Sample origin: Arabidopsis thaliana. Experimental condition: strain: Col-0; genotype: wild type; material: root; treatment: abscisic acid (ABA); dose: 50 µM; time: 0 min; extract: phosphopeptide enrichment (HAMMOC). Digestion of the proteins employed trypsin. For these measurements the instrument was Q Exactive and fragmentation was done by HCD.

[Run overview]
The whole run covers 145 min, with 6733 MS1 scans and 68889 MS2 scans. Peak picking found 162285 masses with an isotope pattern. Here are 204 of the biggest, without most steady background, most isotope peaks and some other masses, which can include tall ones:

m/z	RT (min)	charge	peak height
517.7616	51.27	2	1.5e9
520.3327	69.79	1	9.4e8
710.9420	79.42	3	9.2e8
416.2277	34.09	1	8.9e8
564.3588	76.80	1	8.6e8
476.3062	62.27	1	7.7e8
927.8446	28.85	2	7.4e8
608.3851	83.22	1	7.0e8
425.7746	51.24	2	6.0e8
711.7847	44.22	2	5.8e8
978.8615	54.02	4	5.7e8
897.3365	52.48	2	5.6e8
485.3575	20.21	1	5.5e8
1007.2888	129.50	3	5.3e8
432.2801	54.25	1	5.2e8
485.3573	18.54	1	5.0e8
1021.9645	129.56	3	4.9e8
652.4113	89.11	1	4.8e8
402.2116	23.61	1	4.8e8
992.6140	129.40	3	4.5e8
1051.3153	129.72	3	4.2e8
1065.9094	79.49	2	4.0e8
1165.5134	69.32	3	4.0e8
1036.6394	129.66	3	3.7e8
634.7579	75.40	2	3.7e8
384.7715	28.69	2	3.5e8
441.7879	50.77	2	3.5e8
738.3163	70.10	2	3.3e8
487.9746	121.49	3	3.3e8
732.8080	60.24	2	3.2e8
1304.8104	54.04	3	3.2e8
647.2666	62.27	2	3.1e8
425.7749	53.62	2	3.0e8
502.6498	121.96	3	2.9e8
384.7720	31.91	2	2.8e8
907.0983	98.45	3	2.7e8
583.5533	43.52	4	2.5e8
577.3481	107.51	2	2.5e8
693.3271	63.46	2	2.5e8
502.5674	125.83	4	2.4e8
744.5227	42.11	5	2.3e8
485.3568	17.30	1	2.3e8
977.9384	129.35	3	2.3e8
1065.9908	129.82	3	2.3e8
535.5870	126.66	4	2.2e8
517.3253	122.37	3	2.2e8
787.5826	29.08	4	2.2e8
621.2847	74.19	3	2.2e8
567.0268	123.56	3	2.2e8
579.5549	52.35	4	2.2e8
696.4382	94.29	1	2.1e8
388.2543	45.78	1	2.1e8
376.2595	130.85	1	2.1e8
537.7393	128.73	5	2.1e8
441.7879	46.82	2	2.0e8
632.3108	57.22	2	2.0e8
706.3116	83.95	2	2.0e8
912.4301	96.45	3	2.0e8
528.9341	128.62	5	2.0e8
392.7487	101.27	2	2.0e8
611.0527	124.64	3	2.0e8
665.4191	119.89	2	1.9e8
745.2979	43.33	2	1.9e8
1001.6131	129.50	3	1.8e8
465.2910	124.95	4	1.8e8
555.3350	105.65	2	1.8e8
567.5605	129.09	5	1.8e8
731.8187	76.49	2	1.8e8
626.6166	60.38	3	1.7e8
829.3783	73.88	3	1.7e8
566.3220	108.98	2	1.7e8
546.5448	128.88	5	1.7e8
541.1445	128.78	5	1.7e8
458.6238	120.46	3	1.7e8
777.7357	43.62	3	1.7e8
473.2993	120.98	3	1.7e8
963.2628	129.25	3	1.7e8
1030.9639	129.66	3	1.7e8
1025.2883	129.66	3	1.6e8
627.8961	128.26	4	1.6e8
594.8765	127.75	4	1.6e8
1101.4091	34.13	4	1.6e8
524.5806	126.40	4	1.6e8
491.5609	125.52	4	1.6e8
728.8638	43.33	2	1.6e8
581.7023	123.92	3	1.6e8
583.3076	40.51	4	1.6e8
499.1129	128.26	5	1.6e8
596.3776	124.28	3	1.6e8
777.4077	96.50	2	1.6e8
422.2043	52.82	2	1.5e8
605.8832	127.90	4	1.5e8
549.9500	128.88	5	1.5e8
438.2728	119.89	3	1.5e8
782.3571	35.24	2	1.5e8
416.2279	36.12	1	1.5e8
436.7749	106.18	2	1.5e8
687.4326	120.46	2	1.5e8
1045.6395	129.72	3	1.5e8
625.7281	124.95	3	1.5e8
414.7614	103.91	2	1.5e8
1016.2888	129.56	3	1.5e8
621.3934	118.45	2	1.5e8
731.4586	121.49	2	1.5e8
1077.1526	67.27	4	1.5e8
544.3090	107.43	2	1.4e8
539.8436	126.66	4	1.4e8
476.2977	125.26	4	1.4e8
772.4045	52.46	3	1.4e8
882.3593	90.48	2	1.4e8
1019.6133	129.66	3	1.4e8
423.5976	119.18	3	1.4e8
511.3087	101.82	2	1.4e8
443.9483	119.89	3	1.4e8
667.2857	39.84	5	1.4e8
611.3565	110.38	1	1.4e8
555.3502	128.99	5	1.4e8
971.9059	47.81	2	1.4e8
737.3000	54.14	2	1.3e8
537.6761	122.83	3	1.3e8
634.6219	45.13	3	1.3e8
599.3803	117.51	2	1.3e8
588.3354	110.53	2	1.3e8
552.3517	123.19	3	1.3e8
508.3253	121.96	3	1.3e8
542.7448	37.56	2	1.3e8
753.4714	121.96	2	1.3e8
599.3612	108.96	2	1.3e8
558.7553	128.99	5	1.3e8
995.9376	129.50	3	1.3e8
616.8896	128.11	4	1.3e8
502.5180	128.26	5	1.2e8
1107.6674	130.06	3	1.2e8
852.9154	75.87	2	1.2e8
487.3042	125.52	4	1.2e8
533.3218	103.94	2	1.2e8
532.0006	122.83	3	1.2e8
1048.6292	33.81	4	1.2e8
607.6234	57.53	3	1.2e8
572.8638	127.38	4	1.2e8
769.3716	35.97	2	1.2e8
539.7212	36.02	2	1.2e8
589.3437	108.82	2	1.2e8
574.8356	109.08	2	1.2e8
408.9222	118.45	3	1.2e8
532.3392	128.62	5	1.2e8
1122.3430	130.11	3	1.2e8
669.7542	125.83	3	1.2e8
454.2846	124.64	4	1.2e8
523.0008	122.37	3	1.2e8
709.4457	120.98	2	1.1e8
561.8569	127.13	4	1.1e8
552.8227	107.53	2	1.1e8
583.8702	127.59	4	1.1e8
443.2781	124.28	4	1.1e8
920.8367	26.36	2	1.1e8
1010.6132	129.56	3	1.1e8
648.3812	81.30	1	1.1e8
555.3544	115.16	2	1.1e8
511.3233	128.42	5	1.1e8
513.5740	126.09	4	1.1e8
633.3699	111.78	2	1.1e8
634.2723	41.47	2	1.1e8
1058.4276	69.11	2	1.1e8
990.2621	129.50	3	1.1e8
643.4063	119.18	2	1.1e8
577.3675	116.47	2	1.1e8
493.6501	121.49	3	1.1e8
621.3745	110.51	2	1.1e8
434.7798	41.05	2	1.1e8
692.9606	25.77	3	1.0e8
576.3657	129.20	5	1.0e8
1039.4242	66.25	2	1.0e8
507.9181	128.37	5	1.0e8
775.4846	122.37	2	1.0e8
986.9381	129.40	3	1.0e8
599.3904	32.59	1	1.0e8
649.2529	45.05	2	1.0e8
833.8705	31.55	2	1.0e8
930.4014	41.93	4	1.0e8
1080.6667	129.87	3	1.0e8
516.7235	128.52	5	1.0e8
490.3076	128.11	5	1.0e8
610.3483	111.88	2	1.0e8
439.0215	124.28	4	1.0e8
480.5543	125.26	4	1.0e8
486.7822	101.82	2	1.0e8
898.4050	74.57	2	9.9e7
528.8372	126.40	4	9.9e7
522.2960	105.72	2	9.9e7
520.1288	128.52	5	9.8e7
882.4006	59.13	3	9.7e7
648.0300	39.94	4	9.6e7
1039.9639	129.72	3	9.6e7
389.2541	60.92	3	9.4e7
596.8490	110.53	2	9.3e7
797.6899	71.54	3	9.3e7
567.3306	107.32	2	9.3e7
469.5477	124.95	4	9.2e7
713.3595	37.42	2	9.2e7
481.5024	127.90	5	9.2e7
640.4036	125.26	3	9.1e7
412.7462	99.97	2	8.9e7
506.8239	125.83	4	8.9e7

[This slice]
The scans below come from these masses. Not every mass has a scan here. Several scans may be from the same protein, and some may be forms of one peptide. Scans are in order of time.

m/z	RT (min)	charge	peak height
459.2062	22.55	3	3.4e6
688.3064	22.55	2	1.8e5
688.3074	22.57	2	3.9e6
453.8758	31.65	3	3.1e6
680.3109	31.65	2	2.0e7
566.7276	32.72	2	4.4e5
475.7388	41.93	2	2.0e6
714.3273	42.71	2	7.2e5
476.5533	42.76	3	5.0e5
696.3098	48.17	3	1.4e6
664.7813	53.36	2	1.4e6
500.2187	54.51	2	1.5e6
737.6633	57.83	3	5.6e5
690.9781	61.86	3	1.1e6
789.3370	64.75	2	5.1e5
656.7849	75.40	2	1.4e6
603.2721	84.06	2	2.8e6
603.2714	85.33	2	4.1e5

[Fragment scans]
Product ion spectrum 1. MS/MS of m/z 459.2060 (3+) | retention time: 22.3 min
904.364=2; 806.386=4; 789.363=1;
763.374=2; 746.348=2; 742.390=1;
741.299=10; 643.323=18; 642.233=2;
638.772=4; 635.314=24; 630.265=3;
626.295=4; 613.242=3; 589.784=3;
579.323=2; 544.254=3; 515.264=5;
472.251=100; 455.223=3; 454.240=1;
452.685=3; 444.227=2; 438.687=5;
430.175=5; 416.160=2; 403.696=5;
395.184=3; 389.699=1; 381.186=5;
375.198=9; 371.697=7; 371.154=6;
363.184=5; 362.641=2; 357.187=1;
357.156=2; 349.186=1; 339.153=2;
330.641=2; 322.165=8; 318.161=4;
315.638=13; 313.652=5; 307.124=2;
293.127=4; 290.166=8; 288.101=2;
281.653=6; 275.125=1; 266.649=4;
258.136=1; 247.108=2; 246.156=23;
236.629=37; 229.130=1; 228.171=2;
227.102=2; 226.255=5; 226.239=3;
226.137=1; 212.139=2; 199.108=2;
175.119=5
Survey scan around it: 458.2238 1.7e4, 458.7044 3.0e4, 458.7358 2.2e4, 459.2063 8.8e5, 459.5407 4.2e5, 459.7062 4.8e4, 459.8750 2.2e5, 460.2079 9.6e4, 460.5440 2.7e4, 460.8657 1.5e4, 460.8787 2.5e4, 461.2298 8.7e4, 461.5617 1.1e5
Putative peptide: VKS[Phospho]M[Oxidation]AQYPEAR
Assignment confidence: 0.99
Alternative assignments: none close
Protein: Calmodulin-binding transcription activator 2 (CAMTA2, Q6NPP4)
Ion assignments: y1 = 175.119, y2 = 246.156, y3 = 375.198, y4 = 472.251, y4^2+ = 236.629, y5 = 635.314, y5^2+ = 318.161, y6 = 763.374, y10^2+ = 638.772, b2 = 228.171, b5 = 613.242, b5^2+ = 307.124, b6 = 741.299, b6^2+ = 371.154, b7 = 904.364, b7^2+ = 452.685, y2-17 = 229.130, y3-18 = 357.187, y4-18 = 454.240, y4-17 = 455.223, y6-17 = 746.348, y10-98^2+ = 589.784, y10-17^2+ = 630.265, b4-98 = 444.227, b5-98 = 515.264, b5-98^2+ = 258.136, b6-98 = 643.323, b6-98^2+ = 322.165, b6-17^2+ = 362.641, b7-98 = 806.386, b7-98^2+ = 403.696, internal PE-28 = 199.108, internal PE = 227.102

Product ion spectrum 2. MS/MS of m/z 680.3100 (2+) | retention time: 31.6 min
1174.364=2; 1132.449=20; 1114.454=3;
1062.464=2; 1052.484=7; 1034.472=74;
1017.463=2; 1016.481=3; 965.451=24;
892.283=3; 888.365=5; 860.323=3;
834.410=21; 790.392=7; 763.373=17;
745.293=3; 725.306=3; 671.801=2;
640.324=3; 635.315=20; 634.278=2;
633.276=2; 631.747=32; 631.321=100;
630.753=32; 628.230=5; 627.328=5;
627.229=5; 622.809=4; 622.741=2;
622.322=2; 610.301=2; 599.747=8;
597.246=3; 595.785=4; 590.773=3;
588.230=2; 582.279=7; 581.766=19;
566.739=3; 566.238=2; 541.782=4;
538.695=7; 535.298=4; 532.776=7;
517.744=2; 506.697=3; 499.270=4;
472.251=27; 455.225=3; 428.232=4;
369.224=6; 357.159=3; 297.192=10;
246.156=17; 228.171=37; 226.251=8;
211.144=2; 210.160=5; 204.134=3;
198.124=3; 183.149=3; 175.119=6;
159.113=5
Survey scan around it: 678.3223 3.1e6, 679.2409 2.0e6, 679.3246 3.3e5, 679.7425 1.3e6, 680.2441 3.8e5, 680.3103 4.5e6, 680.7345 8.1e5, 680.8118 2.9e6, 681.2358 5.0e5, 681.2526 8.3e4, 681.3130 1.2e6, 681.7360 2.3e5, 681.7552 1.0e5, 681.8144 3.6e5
Relative to scan 1, this peptide measures about 15.99 Da lighter. Recurring here: scan 1's b2, y1, y2, y4, y5 and y6. Moved by the same mass: that scan's b5 to 597.246, b6 to 725.306, b7 to 888.365.
Putative peptide: VKS[Phospho]MAQYPEAR
Assignment confidence: 0.99
Alternative assignments: none close
Protein: Calmodulin-binding transcription activator 2 (CAMTA2, Q6NPP4)
Ion assignments: y1 = 175.119, y2 = 246.156, y4 = 472.251, y5 = 635.315, y6 = 763.373, y7 = 834.410, y8 = 965.451, y9 = 1132.449, b2 = 228.171, b5 = 597.246, b6 = 725.306, b7 = 888.365, b9 = 1114.454, y4-17 = 455.225, y9-98 = 1034.472, y9-98^2+ = 517.744, b2-18 = 210.160, b2-17 = 211.144, b3-98 = 297.192, b4-98 = 428.232, b5-98 = 499.270, b6-98 = 627.328, b7-98 = 790.392, b9-98 = 1016.481, prec-98^2+ = 631.321, prec-17^2+ = 671.801

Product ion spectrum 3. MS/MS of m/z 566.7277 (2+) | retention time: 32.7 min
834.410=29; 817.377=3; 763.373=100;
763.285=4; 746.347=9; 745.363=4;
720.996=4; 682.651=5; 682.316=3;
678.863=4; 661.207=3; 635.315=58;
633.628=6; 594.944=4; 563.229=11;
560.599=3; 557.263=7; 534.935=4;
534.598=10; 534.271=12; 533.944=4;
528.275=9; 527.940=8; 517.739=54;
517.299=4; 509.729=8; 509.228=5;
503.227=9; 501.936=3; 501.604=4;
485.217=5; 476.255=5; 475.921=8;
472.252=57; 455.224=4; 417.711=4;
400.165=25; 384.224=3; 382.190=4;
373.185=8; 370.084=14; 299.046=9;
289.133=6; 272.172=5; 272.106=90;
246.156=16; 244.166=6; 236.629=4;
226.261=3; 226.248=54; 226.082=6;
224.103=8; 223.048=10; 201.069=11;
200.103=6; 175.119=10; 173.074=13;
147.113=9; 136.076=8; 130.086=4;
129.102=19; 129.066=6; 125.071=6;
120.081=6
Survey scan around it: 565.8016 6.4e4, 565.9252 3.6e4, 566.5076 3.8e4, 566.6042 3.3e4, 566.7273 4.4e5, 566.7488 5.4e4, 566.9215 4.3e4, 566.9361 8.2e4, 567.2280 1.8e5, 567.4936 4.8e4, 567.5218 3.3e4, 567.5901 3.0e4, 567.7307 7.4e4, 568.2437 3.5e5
Relative to scan 2, this peptide measures about 227.16 Da lighter. Recurring here: scan 2's y1, y2, y4, y5, y6 and y7. Moved by the same mass: that scan's b5 to 370.084 (b3 here), b7 to 661.207 (b5 here).
Putative peptide: S[Phospho]MAQYPEAR
Assignment confidence: 0.99
Alternative assignments: none close
Protein: Calmodulin-binding transcription activator 2 (CAMTA2, Q6NPP4)
Ion assignments: y1 = 175.119, y2 = 246.156, y4 = 472.252, y4^2+ = 236.629, y5 = 635.315, y6 = 763.373, y6^2+ = 382.190, y7 = 834.410, y7^2+ = 417.711, b2 = 299.046, b3 = 370.084, b5 = 661.207, y4-17 = 455.224, y6-18 = 745.363, y6-17 = 746.347, y6-18^2+ = 373.185, y7-17 = 817.377, b2-98 = 201.069, b3-98 = 272.106, b4-98 = 400.165, b5-98 = 563.229, prec-98^2+ = 517.739, internal AQ = 200.103, imm(Y) = 136.076

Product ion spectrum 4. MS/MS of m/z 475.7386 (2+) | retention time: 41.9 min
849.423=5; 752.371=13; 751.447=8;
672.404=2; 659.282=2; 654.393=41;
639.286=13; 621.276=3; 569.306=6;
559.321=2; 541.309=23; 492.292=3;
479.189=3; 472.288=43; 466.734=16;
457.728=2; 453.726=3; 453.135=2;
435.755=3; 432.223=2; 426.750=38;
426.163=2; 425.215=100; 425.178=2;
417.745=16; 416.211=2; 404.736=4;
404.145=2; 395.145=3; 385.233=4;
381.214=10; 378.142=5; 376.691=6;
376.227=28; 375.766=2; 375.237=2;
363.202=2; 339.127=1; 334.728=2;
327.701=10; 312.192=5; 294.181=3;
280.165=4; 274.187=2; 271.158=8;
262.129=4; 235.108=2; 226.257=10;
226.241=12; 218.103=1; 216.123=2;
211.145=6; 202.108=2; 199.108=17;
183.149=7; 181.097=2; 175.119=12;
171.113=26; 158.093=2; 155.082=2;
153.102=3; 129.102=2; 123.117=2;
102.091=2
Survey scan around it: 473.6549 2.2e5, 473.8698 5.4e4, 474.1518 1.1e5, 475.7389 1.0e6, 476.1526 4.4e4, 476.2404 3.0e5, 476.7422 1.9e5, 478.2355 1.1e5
Putative peptide: TPLS[Phospho]PTVR
Assignment confidence: 0.99
Alternative assignments: none close
Protein: Probable apyrase 7 (APY7, F4JSH1)
Ion assignments: y1 = 175.119, y2 = 274.187, y3 = 375.237, y4 = 472.288, y5 = 639.286, y6 = 752.371, y6^2+ = 376.691, y7 = 849.423, y7^2+ = 425.215, b2 = 199.108, b3 = 312.192, b4 = 479.189, y1-17 = 158.093, y5-98 = 541.309, y5-18 = 621.276, y5-98^2+ = 271.158, y6-98 = 654.393, y6-98^2+ = 327.701, y7-98 = 751.447, y7-98^2+ = 376.227, y7-18^2+ = 416.211, b2-18 = 181.097, b3-18 = 294.181, b4-98 = 381.214, b6-18 = 659.282, a2 = 171.113, prec-98^2+ = 426.750, prec-18^2+ = 466.734, internal PL-28 = 183.149, internal PL = 211.145, internal PLS[Phospho] = 378.142

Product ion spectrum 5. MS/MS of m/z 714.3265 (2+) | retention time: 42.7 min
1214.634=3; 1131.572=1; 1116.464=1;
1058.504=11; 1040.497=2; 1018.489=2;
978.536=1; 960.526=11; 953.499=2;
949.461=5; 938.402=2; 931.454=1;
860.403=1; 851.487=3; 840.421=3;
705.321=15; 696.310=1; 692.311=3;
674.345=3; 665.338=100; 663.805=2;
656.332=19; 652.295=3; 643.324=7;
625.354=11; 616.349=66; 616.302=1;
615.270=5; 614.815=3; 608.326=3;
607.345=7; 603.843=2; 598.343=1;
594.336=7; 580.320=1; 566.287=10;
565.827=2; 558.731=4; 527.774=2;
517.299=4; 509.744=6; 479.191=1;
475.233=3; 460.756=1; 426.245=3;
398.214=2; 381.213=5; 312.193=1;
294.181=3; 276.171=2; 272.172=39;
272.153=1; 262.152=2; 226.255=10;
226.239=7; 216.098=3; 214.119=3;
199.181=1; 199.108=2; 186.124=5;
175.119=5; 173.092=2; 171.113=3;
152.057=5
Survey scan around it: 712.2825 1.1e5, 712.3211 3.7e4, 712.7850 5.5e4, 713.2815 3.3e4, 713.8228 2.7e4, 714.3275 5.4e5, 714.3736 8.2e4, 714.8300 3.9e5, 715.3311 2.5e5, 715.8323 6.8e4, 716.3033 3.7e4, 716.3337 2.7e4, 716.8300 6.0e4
Relative to scan 4, this peptide measures about 477.18 Da heavier. Shared peaks include scan 4's b2, b3, b4 and y1. Moved by the same mass, divided by the ion's charge: scan 4's y4 to 949.461 (y8 here), y5 to 1116.464 (y9 here), y6^2+ to 615.270 (y10^2+ here), y7^2+ to 663.805 (y11^2+ here).
Putative peptide: TPLS[Phospho]PTVRGS[Phospho]PR
Assignment confidence: 0.99
Alternative assignments: none close
Protein: Probable apyrase 7 (APY7, F4JSH1)
Ion assignments: y1 = 175.119, y2 = 272.172, y5 = 652.295, y8 = 949.461, y8^2+ = 475.233, y9 = 1116.464, y9^2+ = 558.731, y10^2+ = 615.270, y11^2+ = 663.805, b2 = 199.108, b3 = 312.193, b4 = 479.191, y4-98 = 398.214, y8-98 = 851.487, y8-18 = 931.454, y8-98^2+ = 426.245, y9-98 = 1018.489, y9-98^2+ = 509.744, y10-98 = 1131.572, y10-98^2+ = 566.287, y11-98^2+ = 614.815, b3-18 = 294.181, b4-98 = 381.213, b10-98 = 1058.504, a2 = 171.113, prec-98^2+ = 665.338, prec-18^2+ = 705.321

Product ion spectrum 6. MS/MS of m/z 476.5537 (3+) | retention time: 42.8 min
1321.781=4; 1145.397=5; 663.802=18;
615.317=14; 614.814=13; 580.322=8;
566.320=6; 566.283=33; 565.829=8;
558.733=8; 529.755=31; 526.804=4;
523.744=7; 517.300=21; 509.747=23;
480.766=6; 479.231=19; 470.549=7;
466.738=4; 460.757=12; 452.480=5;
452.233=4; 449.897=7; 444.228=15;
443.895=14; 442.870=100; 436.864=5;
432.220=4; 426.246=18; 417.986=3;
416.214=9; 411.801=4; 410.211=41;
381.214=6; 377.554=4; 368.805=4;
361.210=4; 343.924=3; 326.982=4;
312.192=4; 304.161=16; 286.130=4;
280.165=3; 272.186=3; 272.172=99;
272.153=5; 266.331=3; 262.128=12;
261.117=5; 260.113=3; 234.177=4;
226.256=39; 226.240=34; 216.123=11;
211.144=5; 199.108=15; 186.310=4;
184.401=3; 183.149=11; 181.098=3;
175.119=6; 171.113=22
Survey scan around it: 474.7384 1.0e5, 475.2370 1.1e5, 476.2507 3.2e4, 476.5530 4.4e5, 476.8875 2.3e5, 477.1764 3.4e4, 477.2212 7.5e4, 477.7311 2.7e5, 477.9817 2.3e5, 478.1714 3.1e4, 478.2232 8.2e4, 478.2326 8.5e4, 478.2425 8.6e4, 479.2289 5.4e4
The same neutral mass as scan 5, in a different charge state and at about the same time. Recurring here: that scan's b2, b3, y1, y2, y9^2+ and y11^2+.
Putative peptide: TPLS[Phospho]PTVRGS[Phospho]PR
Assignment confidence: 0.95
Alternative assignments: none close
Protein: Probable apyrase 7 (APY7, F4JSH1)
Ion assignments: y1 = 175.119, y2 = 272.172, y9^2+ = 558.733, y11^2+ = 663.802, y11^3+ = 442.870, b2 = 199.108, b3 = 312.192, b8^2+ = 466.738, y8-98^2+ = 426.246, y9-98^2+ = 509.747, y10-98^2+ = 566.283, y11-98^2+ = 614.814, b2-18 = 181.098, b4-98 = 381.214, b10-98^2+ = 529.755, a2 = 171.113, prec-98^3+ = 443.895, prec-18^3+ = 470.549, prec-98^3+ isotope = 444.228, y11-98^2+ isotope = 615.317

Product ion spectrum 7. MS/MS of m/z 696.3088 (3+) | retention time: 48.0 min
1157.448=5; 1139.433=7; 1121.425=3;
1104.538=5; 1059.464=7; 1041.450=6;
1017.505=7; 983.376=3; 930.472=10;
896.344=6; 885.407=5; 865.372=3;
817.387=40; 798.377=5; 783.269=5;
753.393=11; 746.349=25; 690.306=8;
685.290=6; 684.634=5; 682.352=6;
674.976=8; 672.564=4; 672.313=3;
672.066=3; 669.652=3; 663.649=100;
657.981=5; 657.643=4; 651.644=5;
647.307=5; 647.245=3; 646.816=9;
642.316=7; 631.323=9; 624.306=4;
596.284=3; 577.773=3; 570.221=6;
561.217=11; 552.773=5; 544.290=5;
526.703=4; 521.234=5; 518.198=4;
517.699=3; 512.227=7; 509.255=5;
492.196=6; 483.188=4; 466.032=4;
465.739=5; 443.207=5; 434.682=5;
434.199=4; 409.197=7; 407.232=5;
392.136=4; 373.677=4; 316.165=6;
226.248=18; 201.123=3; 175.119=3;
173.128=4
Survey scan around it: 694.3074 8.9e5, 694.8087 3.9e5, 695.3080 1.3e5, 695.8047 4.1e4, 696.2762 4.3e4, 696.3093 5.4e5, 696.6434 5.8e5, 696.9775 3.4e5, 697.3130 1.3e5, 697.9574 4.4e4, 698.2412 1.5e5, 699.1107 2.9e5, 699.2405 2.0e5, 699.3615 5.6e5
Putative peptide: S[Phospho]QSREDLSSSLADSHM[Oxidation]LK
Assignment confidence: 0.55
Alternative assignments: SQS[Phospho]REDLSSSLADSHM[Oxidation]LK (0.45)
Protein: Probable apyrase 7 (APY7, F4JSH1)
Ion assignments (top candidate): y3 = 407.232, y4 = 544.290, y5 = 631.323, y5^2+ = 316.165, y6 = 746.349, y6^2+ = 373.677, y7 = 817.387, y7^2+ = 409.197, y8 = 930.472, y8^2+ = 465.739, y9 = 1017.505, y9^2+ = 509.255, y10 = 1104.538, y10^2+ = 552.773, y11^2+ = 596.284, b6 = 783.269, b6^2+ = 392.136, b7 = 896.344, b8 = 983.376, b8^2+ = 492.196, b10 = 1157.448, y6-64 = 682.352, y7-64 = 753.393, b6-98 = 685.290, b7-98 = 798.377, b8-98 = 885.407, b8-98^2+ = 443.207, b8-18^2+ = 483.188, b9-18^2+ = 526.703, b10-98 = 1059.464, b10-18 = 1139.433, b10-18^2+ = 570.221, b16-98^2+ = 865.372, prec-98^3+ = 663.649, prec-64^3+ = 674.976, prec-18^3+ = 690.306, internal LS-28 = 173.128, internal LS = 201.123

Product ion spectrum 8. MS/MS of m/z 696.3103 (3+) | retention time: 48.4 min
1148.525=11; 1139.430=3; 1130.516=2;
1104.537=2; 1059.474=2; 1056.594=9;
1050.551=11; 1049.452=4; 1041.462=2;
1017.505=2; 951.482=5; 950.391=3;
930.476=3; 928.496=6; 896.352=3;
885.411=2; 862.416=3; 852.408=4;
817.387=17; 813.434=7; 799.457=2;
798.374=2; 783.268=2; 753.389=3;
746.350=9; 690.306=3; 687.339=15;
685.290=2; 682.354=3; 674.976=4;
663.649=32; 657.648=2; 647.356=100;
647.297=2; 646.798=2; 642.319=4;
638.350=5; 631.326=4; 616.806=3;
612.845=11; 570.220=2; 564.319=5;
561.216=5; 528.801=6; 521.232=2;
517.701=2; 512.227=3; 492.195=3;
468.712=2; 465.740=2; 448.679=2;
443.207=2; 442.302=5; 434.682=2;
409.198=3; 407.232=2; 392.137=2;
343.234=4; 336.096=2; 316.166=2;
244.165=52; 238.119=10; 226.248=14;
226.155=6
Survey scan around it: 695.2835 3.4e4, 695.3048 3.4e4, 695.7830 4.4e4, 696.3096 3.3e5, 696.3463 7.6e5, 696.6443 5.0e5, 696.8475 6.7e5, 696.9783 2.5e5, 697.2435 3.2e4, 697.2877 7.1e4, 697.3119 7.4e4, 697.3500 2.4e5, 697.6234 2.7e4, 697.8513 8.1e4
Putative peptide: S[Phospho]QSREDLSSSLADSHM[Oxidation]LK
Assignment confidence: 0.65
Alternative assignments: SQS[Phospho]REDLSSSLADSHM[Oxidation]LK (0.35)
Protein: Probable apyrase 7 (APY7, F4JSH1)
Ion assignments (top candidate): y3 = 407.232, y5 = 631.326, y5^2+ = 316.166, y6 = 746.350, y7 = 817.387, y7^2+ = 409.198, y8 = 930.476, y8^2+ = 465.740, y9 = 1017.505, y10 = 1104.537, b6 = 783.268, b6^2+ = 392.137, b7 = 896.352, b7^2+ = 448.679, b8^2+ = 492.195, y3-64 = 343.234, y6-64 = 682.354, y7-64 = 753.389, b6-98 = 685.290, b7-98 = 798.374, b8-98 = 885.411, b8-98^2+ = 443.207, b10-98 = 1059.474, b10-18 = 1139.430, b10-18^2+ = 570.220, prec-98^3+ = 663.649, prec-64^3+ = 674.976, prec-18^3+ = 690.306

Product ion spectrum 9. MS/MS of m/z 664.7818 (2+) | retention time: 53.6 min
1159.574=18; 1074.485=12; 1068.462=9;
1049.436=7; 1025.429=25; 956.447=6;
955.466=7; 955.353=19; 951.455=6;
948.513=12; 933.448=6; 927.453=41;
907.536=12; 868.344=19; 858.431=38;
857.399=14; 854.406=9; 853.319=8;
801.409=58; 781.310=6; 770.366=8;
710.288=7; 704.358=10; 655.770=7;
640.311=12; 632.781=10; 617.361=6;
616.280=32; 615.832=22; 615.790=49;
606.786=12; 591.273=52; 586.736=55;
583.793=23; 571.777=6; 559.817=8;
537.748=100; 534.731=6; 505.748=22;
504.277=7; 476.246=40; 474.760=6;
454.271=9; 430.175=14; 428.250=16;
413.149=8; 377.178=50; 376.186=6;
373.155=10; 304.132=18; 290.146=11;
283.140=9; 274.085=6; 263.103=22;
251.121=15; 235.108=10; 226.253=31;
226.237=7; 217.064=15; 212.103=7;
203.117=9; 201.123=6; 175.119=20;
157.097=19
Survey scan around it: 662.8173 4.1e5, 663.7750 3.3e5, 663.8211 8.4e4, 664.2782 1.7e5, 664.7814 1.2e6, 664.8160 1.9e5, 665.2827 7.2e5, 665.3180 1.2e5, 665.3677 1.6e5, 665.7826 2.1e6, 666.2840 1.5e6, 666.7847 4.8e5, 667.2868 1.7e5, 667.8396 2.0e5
Putative peptide: GVM[Oxidation]S[Phospho]GPLDVSDR
Assignment confidence: 0.99
Alternative assignments: none close
Protein: Protein phosphatase 2C 32 (POL, Q8RWN7)
Ion assignments: y1 = 175.119, y2 = 290.146, y3 = 377.178, y4 = 476.246, y5 = 591.273, y6 = 704.358, y7 = 801.409, y8 = 858.431, y9 = 1025.429, y10^2+ = 586.736, b2 = 157.097, b3 = 304.132, b8 = 853.319, y9-98 = 927.453, y10-98 = 1074.485, y10-98^2+ = 537.748, b4-98 = 373.155, b5-98 = 430.175, b7-98 = 640.311, b9-98 = 854.406, prec-98^2+ = 615.790, prec-64^2+ = 632.781, prec-18^2+ = 655.770

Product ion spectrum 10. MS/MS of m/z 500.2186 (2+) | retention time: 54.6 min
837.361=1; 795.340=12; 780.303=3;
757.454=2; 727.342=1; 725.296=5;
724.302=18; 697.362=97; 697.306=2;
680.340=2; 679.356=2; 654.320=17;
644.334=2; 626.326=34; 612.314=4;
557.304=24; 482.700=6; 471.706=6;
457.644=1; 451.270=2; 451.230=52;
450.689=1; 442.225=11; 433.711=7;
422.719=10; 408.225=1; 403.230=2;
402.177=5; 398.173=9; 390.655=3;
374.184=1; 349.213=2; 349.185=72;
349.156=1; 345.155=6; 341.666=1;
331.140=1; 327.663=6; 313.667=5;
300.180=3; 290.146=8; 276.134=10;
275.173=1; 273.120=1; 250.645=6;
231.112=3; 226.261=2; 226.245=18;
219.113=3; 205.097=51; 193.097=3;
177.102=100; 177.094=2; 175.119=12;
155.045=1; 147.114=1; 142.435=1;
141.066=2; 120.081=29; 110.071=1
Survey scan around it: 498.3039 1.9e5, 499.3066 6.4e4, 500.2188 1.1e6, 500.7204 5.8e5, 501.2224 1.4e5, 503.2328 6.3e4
Putative peptide: GFAS[Phospho]GPLDR
Assignment confidence: 0.99
Alternative assignments: none close
Protein: Protein phosphatase 2C 32 (POL, Q8RWN7)
Ion assignments: y1 = 175.119, y2 = 290.146, y3 = 403.230, y4^2+ = 250.645, y5 = 557.304, y6 = 724.302, y7 = 795.340, y7^2+ = 398.173, y8^2+ = 471.706, b2 = 205.097, b3 = 276.134, y2-17 = 273.120, y6-98 = 626.326, y6-98^2+ = 313.667, y7-98 = 697.362, y7-98^2+ = 349.185, y8-98^2+ = 422.719, b4-98 = 345.155, b5-98 = 402.177, b7-98 = 612.314, b8-98 = 727.342, a2 = 177.102, prec-98^2+ = 451.230, internal FA = 219.113, imm(F) = 120.081

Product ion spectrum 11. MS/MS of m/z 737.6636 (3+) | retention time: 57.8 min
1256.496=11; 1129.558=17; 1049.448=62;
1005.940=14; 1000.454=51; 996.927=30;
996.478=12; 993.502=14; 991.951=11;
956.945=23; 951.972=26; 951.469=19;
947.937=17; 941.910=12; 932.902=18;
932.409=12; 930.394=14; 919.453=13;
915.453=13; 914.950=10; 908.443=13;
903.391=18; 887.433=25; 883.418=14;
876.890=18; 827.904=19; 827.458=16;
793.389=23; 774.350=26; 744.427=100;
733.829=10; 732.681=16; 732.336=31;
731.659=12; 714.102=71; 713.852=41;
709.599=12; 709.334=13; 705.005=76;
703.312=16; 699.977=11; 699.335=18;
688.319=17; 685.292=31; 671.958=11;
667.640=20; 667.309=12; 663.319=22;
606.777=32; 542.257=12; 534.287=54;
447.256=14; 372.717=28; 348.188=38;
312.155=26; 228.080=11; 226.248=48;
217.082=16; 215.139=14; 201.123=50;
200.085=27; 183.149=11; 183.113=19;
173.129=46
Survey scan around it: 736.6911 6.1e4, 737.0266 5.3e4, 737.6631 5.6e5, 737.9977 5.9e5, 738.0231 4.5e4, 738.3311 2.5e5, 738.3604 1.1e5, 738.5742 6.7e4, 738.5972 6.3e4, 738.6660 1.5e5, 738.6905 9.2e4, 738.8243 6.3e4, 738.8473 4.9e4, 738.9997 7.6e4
Putative peptide: ISEES[Phospho]PIHNQAT[Phospho]PISVSNK
Assignment confidence: 0.99
Alternative assignments: none close
Protein: Protein phosphatase 2C 32 (POL, Q8RWN7)
Ion assignments: y3 = 348.188, y4 = 447.256, y5 = 534.287, y7 = 744.427, y7^2+ = 372.717, y9 = 996.478, y12^2+ = 688.319, y14^2+ = 793.389, y15^2+ = 876.890, y17^2+ = 1005.940, y18^2+ = 1049.448, b2 = 201.123, b16^2+ = 932.409, y8-98 = 827.458, y15-98^2+ = 827.904, y16-17^2+ = 932.902, y17-98^2+ = 956.945, y17-18^2+ = 996.927, y18-98^2+ = 1000.454, b2-18 = 183.113, b3-18 = 312.155, b12-98^2+ = 685.292, b16-98^2+ = 883.418, a2 = 173.129, prec-98^3+ = 705.005, prec-18^3+ = 731.659, internal SE = 217.082

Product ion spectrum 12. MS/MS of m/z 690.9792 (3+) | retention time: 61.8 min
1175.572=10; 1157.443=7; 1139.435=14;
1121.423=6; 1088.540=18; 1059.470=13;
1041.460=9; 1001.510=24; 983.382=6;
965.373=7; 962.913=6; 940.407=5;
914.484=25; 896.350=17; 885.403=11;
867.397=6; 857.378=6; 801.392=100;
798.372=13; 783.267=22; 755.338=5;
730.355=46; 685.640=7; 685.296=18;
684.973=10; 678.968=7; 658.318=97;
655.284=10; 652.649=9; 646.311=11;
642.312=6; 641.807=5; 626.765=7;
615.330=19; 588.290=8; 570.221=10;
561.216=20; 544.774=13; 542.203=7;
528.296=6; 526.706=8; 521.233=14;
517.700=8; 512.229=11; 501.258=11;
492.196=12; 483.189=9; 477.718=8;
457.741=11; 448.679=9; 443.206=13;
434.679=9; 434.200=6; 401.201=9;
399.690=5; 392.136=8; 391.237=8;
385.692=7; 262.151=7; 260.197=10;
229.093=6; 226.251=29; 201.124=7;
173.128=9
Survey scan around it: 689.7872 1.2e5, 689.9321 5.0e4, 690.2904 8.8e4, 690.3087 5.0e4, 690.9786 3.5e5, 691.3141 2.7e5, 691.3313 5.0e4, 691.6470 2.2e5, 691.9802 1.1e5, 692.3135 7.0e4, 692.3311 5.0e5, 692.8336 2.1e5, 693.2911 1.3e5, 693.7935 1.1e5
Putative peptide: S[Phospho]QSREDLSSSLADSHMLK
Assignment confidence: 0.80
Alternative assignments: SQS[Phospho]REDLSSSLADSHMLK (0.20)
Protein: Probable apyrase 7 (APY7, F4JSH1)
Ion assignments (top candidate): y2 = 260.197, y3 = 391.237, y4 = 528.296, y5 = 615.330, y6 = 730.355, y7 = 801.392, y7^2+ = 401.201, y8 = 914.484, y8^2+ = 457.741, y9 = 1001.510, y9^2+ = 501.258, y10 = 1088.540, y10^2+ = 544.774, y11 = 1175.572, y11^2+ = 588.290, b6 = 783.267, b6^2+ = 392.136, b7 = 896.350, b7^2+ = 448.679, b8 = 983.382, b8^2+ = 492.196, b10 = 1157.443, b17^2+ = 962.913, b7-98 = 798.372, b7-98^2+ = 399.690, b8-98 = 885.403, b8-18 = 965.373, b8-98^2+ = 443.206, b8-18^2+ = 483.189, b9-18^2+ = 526.706, b10-98 = 1059.470, b10-18 = 1139.435, b10-18^2+ = 570.221, b11-18^2+ = 626.765, b16-98^2+ = 857.378, prec-98^3+ = 658.318, prec-18^3+ = 684.973, prec-17^3+ = 685.296, internal LS-28 = 173.128, internal LS = 201.124

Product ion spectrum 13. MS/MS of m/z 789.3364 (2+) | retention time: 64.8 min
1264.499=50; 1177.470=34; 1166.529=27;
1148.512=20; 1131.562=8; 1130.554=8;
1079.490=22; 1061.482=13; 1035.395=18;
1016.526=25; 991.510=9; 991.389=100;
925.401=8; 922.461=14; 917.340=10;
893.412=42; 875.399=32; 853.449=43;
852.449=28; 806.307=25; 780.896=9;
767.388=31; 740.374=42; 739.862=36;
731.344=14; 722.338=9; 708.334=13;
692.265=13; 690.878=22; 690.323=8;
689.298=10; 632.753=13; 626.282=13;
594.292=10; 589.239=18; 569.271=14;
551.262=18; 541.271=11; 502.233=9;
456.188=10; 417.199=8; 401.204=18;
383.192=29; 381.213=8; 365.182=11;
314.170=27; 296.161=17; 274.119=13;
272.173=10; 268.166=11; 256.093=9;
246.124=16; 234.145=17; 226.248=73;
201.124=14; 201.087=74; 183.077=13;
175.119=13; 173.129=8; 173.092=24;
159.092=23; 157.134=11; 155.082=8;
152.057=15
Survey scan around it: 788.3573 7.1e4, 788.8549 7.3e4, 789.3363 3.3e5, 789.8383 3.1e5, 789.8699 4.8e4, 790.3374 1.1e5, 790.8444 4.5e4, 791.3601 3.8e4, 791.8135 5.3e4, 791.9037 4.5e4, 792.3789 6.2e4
Putative peptide: EAISWGQNGSS[Phospho]FSK
Assignment confidence: 0.65
Alternative assignments: EAISWGQNGS[Phospho]SFSK (0.35)
Protein: Probable apyrase 7 (APY7, F4JSH1)
Ion assignments (top candidate): y2 = 234.145, y3 = 381.213, y6 = 692.265, y7 = 806.307, y9 = 991.389, y10 = 1177.470, y10^2+ = 589.239, y11 = 1264.499, y11^2+ = 632.753, y12^2+ = 689.298, b2 = 201.087, b3 = 314.170, b4 = 401.204, y6-98 = 594.292, y7-98 = 708.334, y8-17 = 917.340, y9-98 = 893.412, y10-98 = 1079.490, y11-98 = 1166.529, b2-18 = 183.077, b3-18 = 296.161, b4-18 = 383.192, b5-18 = 569.271, a2 = 173.092, internal IS-28 = 173.129, internal IS = 201.124, internal SW-28 = 246.124, internal SW = 274.119, imm(W) = 159.092

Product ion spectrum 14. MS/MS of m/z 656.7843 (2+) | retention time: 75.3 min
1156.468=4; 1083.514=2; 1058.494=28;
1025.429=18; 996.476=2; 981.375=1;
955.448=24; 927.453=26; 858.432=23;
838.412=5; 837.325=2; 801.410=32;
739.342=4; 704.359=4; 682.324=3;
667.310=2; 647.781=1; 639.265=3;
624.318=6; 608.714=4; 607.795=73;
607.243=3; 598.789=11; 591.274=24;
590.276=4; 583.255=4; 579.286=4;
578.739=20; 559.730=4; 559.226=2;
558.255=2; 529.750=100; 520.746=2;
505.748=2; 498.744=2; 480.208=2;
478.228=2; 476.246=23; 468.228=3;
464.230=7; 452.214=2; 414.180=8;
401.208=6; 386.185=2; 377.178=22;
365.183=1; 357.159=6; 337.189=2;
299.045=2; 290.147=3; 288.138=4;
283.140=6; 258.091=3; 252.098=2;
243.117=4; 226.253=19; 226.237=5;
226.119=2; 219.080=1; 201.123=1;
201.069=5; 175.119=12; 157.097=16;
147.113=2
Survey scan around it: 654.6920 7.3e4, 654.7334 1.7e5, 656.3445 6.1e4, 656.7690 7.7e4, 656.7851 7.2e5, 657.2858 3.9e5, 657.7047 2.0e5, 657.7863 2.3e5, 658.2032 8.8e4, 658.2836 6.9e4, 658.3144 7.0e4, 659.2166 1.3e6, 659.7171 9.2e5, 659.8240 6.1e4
Compared with scan 9, the neutral mass is about 15.99 Da lighter. Shared peaks include scan 9's y2, y3, y4, y5, y6, y7, y8 and y9. Shifted by that mass, divided by the ion's charge: scan 9's b3 to 288.138, b8 to 837.325, y10^2+ to 578.739.
Putative peptide: GVMS[Phospho]GPLDVSDR
Assignment confidence: 0.99
Alternative assignments: none close
Protein: Protein phosphatase 2C 32 (POL, Q8RWN7)
Ion assignments: y1 = 175.119, y2 = 290.147, y3 = 377.178, y4 = 476.246, y5 = 591.274, y6 = 704.359, y7 = 801.410, y7^2+ = 401.208, y8 = 858.432, y9 = 1025.429, y10 = 1156.468, y10^2+ = 578.739, b2 = 157.097, b3 = 288.138, b8 = 837.325, y9-98 = 927.453, y9-98^2+ = 464.230, y10-98 = 1058.494, y10-98^2+ = 529.750, y11-98^2+ = 579.286, b4-98 = 357.159, b5-98 = 414.180, b7-98 = 624.318, b8-98 = 739.342, b9-98 = 838.412, prec-98^2+ = 607.795, prec-18^2+ = 647.781, internal MS[Phospho] = 299.045

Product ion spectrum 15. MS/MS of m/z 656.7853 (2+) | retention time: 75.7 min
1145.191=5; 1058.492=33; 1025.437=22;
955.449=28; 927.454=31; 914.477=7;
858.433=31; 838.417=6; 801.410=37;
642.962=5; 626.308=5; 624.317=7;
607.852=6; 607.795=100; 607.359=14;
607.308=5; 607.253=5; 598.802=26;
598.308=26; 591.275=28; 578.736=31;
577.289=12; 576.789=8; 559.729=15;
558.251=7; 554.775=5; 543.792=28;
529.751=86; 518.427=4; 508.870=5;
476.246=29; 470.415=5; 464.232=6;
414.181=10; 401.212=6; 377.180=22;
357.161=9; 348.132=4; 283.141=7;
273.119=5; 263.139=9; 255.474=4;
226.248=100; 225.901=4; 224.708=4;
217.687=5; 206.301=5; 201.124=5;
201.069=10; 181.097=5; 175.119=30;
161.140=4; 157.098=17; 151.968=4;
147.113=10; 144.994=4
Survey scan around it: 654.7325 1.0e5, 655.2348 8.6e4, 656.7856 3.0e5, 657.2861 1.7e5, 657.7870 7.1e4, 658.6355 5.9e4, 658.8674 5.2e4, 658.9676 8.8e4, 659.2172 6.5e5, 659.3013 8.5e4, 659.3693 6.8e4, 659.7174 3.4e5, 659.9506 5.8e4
Same precursor as scan 14 and at about the same time. Recurring here: that scan's y3, y4, y5, y7, y7^2+, y8, y9 and y10^2+.
Putative peptide: GVMS[Phospho]GPLDVSDR
Assignment confidence: 0.99
Alternative assignments: none close
Protein: Protein phosphatase 2C 32 (POL, Q8RWN7)
Ion assignments: y1 = 175.119, y3 = 377.180, y4 = 476.246, y5 = 591.275, y7 = 801.410, y7^2+ = 401.212, y8 = 858.433, y9 = 1025.437, y10^2+ = 578.736, b2 = 157.098, y2-17 = 273.119, y9-98 = 927.454, y9-98^2+ = 464.232, y10-98 = 1058.492, y10-98^2+ = 529.751, b4-98 = 357.161, b5-98 = 414.181, b7-98 = 624.317, b9-98 = 838.417, prec-98^2+ = 607.795

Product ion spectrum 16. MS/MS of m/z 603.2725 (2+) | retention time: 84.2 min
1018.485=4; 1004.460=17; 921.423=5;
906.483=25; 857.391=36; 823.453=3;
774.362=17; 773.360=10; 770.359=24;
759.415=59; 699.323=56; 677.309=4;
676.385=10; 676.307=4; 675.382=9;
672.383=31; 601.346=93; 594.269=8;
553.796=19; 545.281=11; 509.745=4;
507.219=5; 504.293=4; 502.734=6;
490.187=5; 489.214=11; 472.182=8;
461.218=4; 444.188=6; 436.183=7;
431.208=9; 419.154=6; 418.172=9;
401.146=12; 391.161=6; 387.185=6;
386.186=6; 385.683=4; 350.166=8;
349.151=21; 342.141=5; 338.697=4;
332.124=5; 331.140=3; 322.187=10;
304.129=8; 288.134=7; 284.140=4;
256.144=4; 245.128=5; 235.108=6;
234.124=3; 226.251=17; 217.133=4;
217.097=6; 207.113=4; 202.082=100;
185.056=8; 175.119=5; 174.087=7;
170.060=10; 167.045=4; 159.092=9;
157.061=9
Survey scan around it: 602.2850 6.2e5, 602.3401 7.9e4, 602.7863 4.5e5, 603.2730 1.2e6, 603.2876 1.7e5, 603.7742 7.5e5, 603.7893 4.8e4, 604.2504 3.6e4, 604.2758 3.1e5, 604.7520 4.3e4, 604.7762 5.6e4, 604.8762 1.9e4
Putative peptide: SNFSAPLS[Phospho]FR
Assignment confidence: 0.99
Alternative assignments: none close
Protein: Protein phosphatase 2C 32 (POL, Q8RWN7)
Ion assignments: y1 = 175.119, y2 = 322.187, y5 = 699.323, y5^2+ = 350.166, y6 = 770.359, y6^2+ = 385.683, y7 = 857.391, y8 = 1004.460, y8^2+ = 502.734, b2 = 202.082, b3 = 349.151, b4 = 436.183, b5 = 507.219, y4-98 = 504.293, y5-98 = 601.346, y6-98 = 672.383, y7-98 = 759.415, y8-98 = 906.483, b2-17 = 185.056, b3-18 = 331.140, b3-17 = 332.124, b4-18 = 418.172, b4-17 = 419.154, b5-18 = 489.214, a2 = 174.087, prec-18^2+ = 594.269, internal FS-28 = 207.113, internal FS-18 = 217.097, internal FS = 235.108

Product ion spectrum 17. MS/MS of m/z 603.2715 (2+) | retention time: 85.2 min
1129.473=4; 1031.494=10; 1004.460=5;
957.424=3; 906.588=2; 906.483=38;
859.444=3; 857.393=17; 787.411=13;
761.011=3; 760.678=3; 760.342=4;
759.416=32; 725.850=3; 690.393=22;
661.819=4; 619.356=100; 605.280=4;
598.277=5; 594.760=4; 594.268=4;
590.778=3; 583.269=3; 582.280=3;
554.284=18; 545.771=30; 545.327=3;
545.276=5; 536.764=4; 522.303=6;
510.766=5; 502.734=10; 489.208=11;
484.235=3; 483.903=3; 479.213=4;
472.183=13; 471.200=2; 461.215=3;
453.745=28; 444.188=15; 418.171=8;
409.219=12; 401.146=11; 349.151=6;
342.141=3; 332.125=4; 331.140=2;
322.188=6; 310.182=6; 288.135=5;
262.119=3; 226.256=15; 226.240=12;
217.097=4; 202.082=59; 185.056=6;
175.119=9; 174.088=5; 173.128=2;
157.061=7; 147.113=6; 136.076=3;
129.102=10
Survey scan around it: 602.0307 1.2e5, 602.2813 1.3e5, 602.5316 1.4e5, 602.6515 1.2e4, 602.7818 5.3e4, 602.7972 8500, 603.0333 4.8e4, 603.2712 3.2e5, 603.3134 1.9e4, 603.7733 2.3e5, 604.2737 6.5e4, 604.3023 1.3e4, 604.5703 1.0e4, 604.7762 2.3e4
The same precursor as scan 16. A modification may sit on another residue here, which would move the fragments between the two sites. Recurring here: scan 16's b2, b3, y1, y2, y7, y8 and y8^2+.
Putative peptide: SNFS[Phospho]APLSFR
Assignment confidence: 0.99
Alternative assignments: none close
Protein: Protein phosphatase 2C 32 (POL, Q8RWN7)
Ion assignments: y1 = 175.119, y2 = 322.188, y3 = 409.219, y4 = 522.303, y5 = 619.356, y5^2+ = 310.182, y6 = 690.393, y7 = 857.393, y8 = 1004.460, y8^2+ = 502.734, b2 = 202.082, b3 = 349.151, y7-98 = 759.416, y8-98 = 906.483, y8-98^2+ = 453.745, y9-98^2+ = 510.766, b2-17 = 185.056, b3-18 = 331.140, b3-17 = 332.125, b4-98 = 418.171, b5-98 = 489.208, a2 = 174.088, prec-98^2+ = 554.284, prec-18^2+ = 594.268, prec-17^2+ = 594.760, internal NF = 262.119

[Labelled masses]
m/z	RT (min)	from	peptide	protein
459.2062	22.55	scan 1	VKS[Phospho]M[Oxidation]AQYPEAR	CAMTA2
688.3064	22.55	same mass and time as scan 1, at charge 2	VKS[Phospho]M[Oxidation]AQYPEAR	CAMTA2
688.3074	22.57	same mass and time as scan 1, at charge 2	VKS[Phospho]M[Oxidation]AQYPEAR	CAMTA2
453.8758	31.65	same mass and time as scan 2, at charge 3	VKS[Phospho]MAQYPEAR	CAMTA2
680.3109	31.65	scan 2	VKS[Phospho]MAQYPEAR	CAMTA2
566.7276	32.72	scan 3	S[Phospho]MAQYPEAR	CAMTA2
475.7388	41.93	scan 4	TPLS[Phospho]PTVR	APY7
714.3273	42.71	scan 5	TPLS[Phospho]PTVRGS[Phospho]PR	APY7
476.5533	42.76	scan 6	TPLS[Phospho]PTVRGS[Phospho]PR	APY7
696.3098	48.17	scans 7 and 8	S[Phospho]QSREDLSSSLADSHM[Oxidation]LK (site uncertain)	APY7
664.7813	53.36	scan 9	GVM[Oxidation]S[Phospho]GPLDVSDR	POL
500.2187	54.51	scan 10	GFAS[Phospho]GPLDR	POL
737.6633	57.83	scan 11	ISEES[Phospho]PIHNQAT[Phospho]PISVSNK	POL
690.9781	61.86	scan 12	S[Phospho]QSREDLSSSLADSHMLK (site uncertain)	APY7
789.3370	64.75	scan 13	EAISWGQNGSS[Phospho]FSK (site uncertain)	APY7
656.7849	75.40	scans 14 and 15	GVMS[Phospho]GPLDVSDR	POL
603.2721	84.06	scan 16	SNFSAPLS[Phospho]FR	POL
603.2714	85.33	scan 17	SNFS[Phospho]APLSFR	POL

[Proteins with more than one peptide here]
- Scans 1, 2 and 3: 2 peptides of Calmodulin-binding transcription activator 2 (CAMTA2, Q6NPP4). These scans cover residues 982-992 of its 1050 residues.
- Scans 4, 5, 6, 7, 8, 12 and 13: 4 peptides of Probable apyrase 7 (APY7, F4JSH1). These scans cover residues 80-93, 652-663 and 722-739 of its 740 residues.
- Scans 9, 10, 11, 14, 15, 16 and 17: 4 peptides of Protein phosphatase 2C 32 (POL, Q8RWN7). These scans cover residues 166-174, 186-207 and 636-654 of its 856 residues.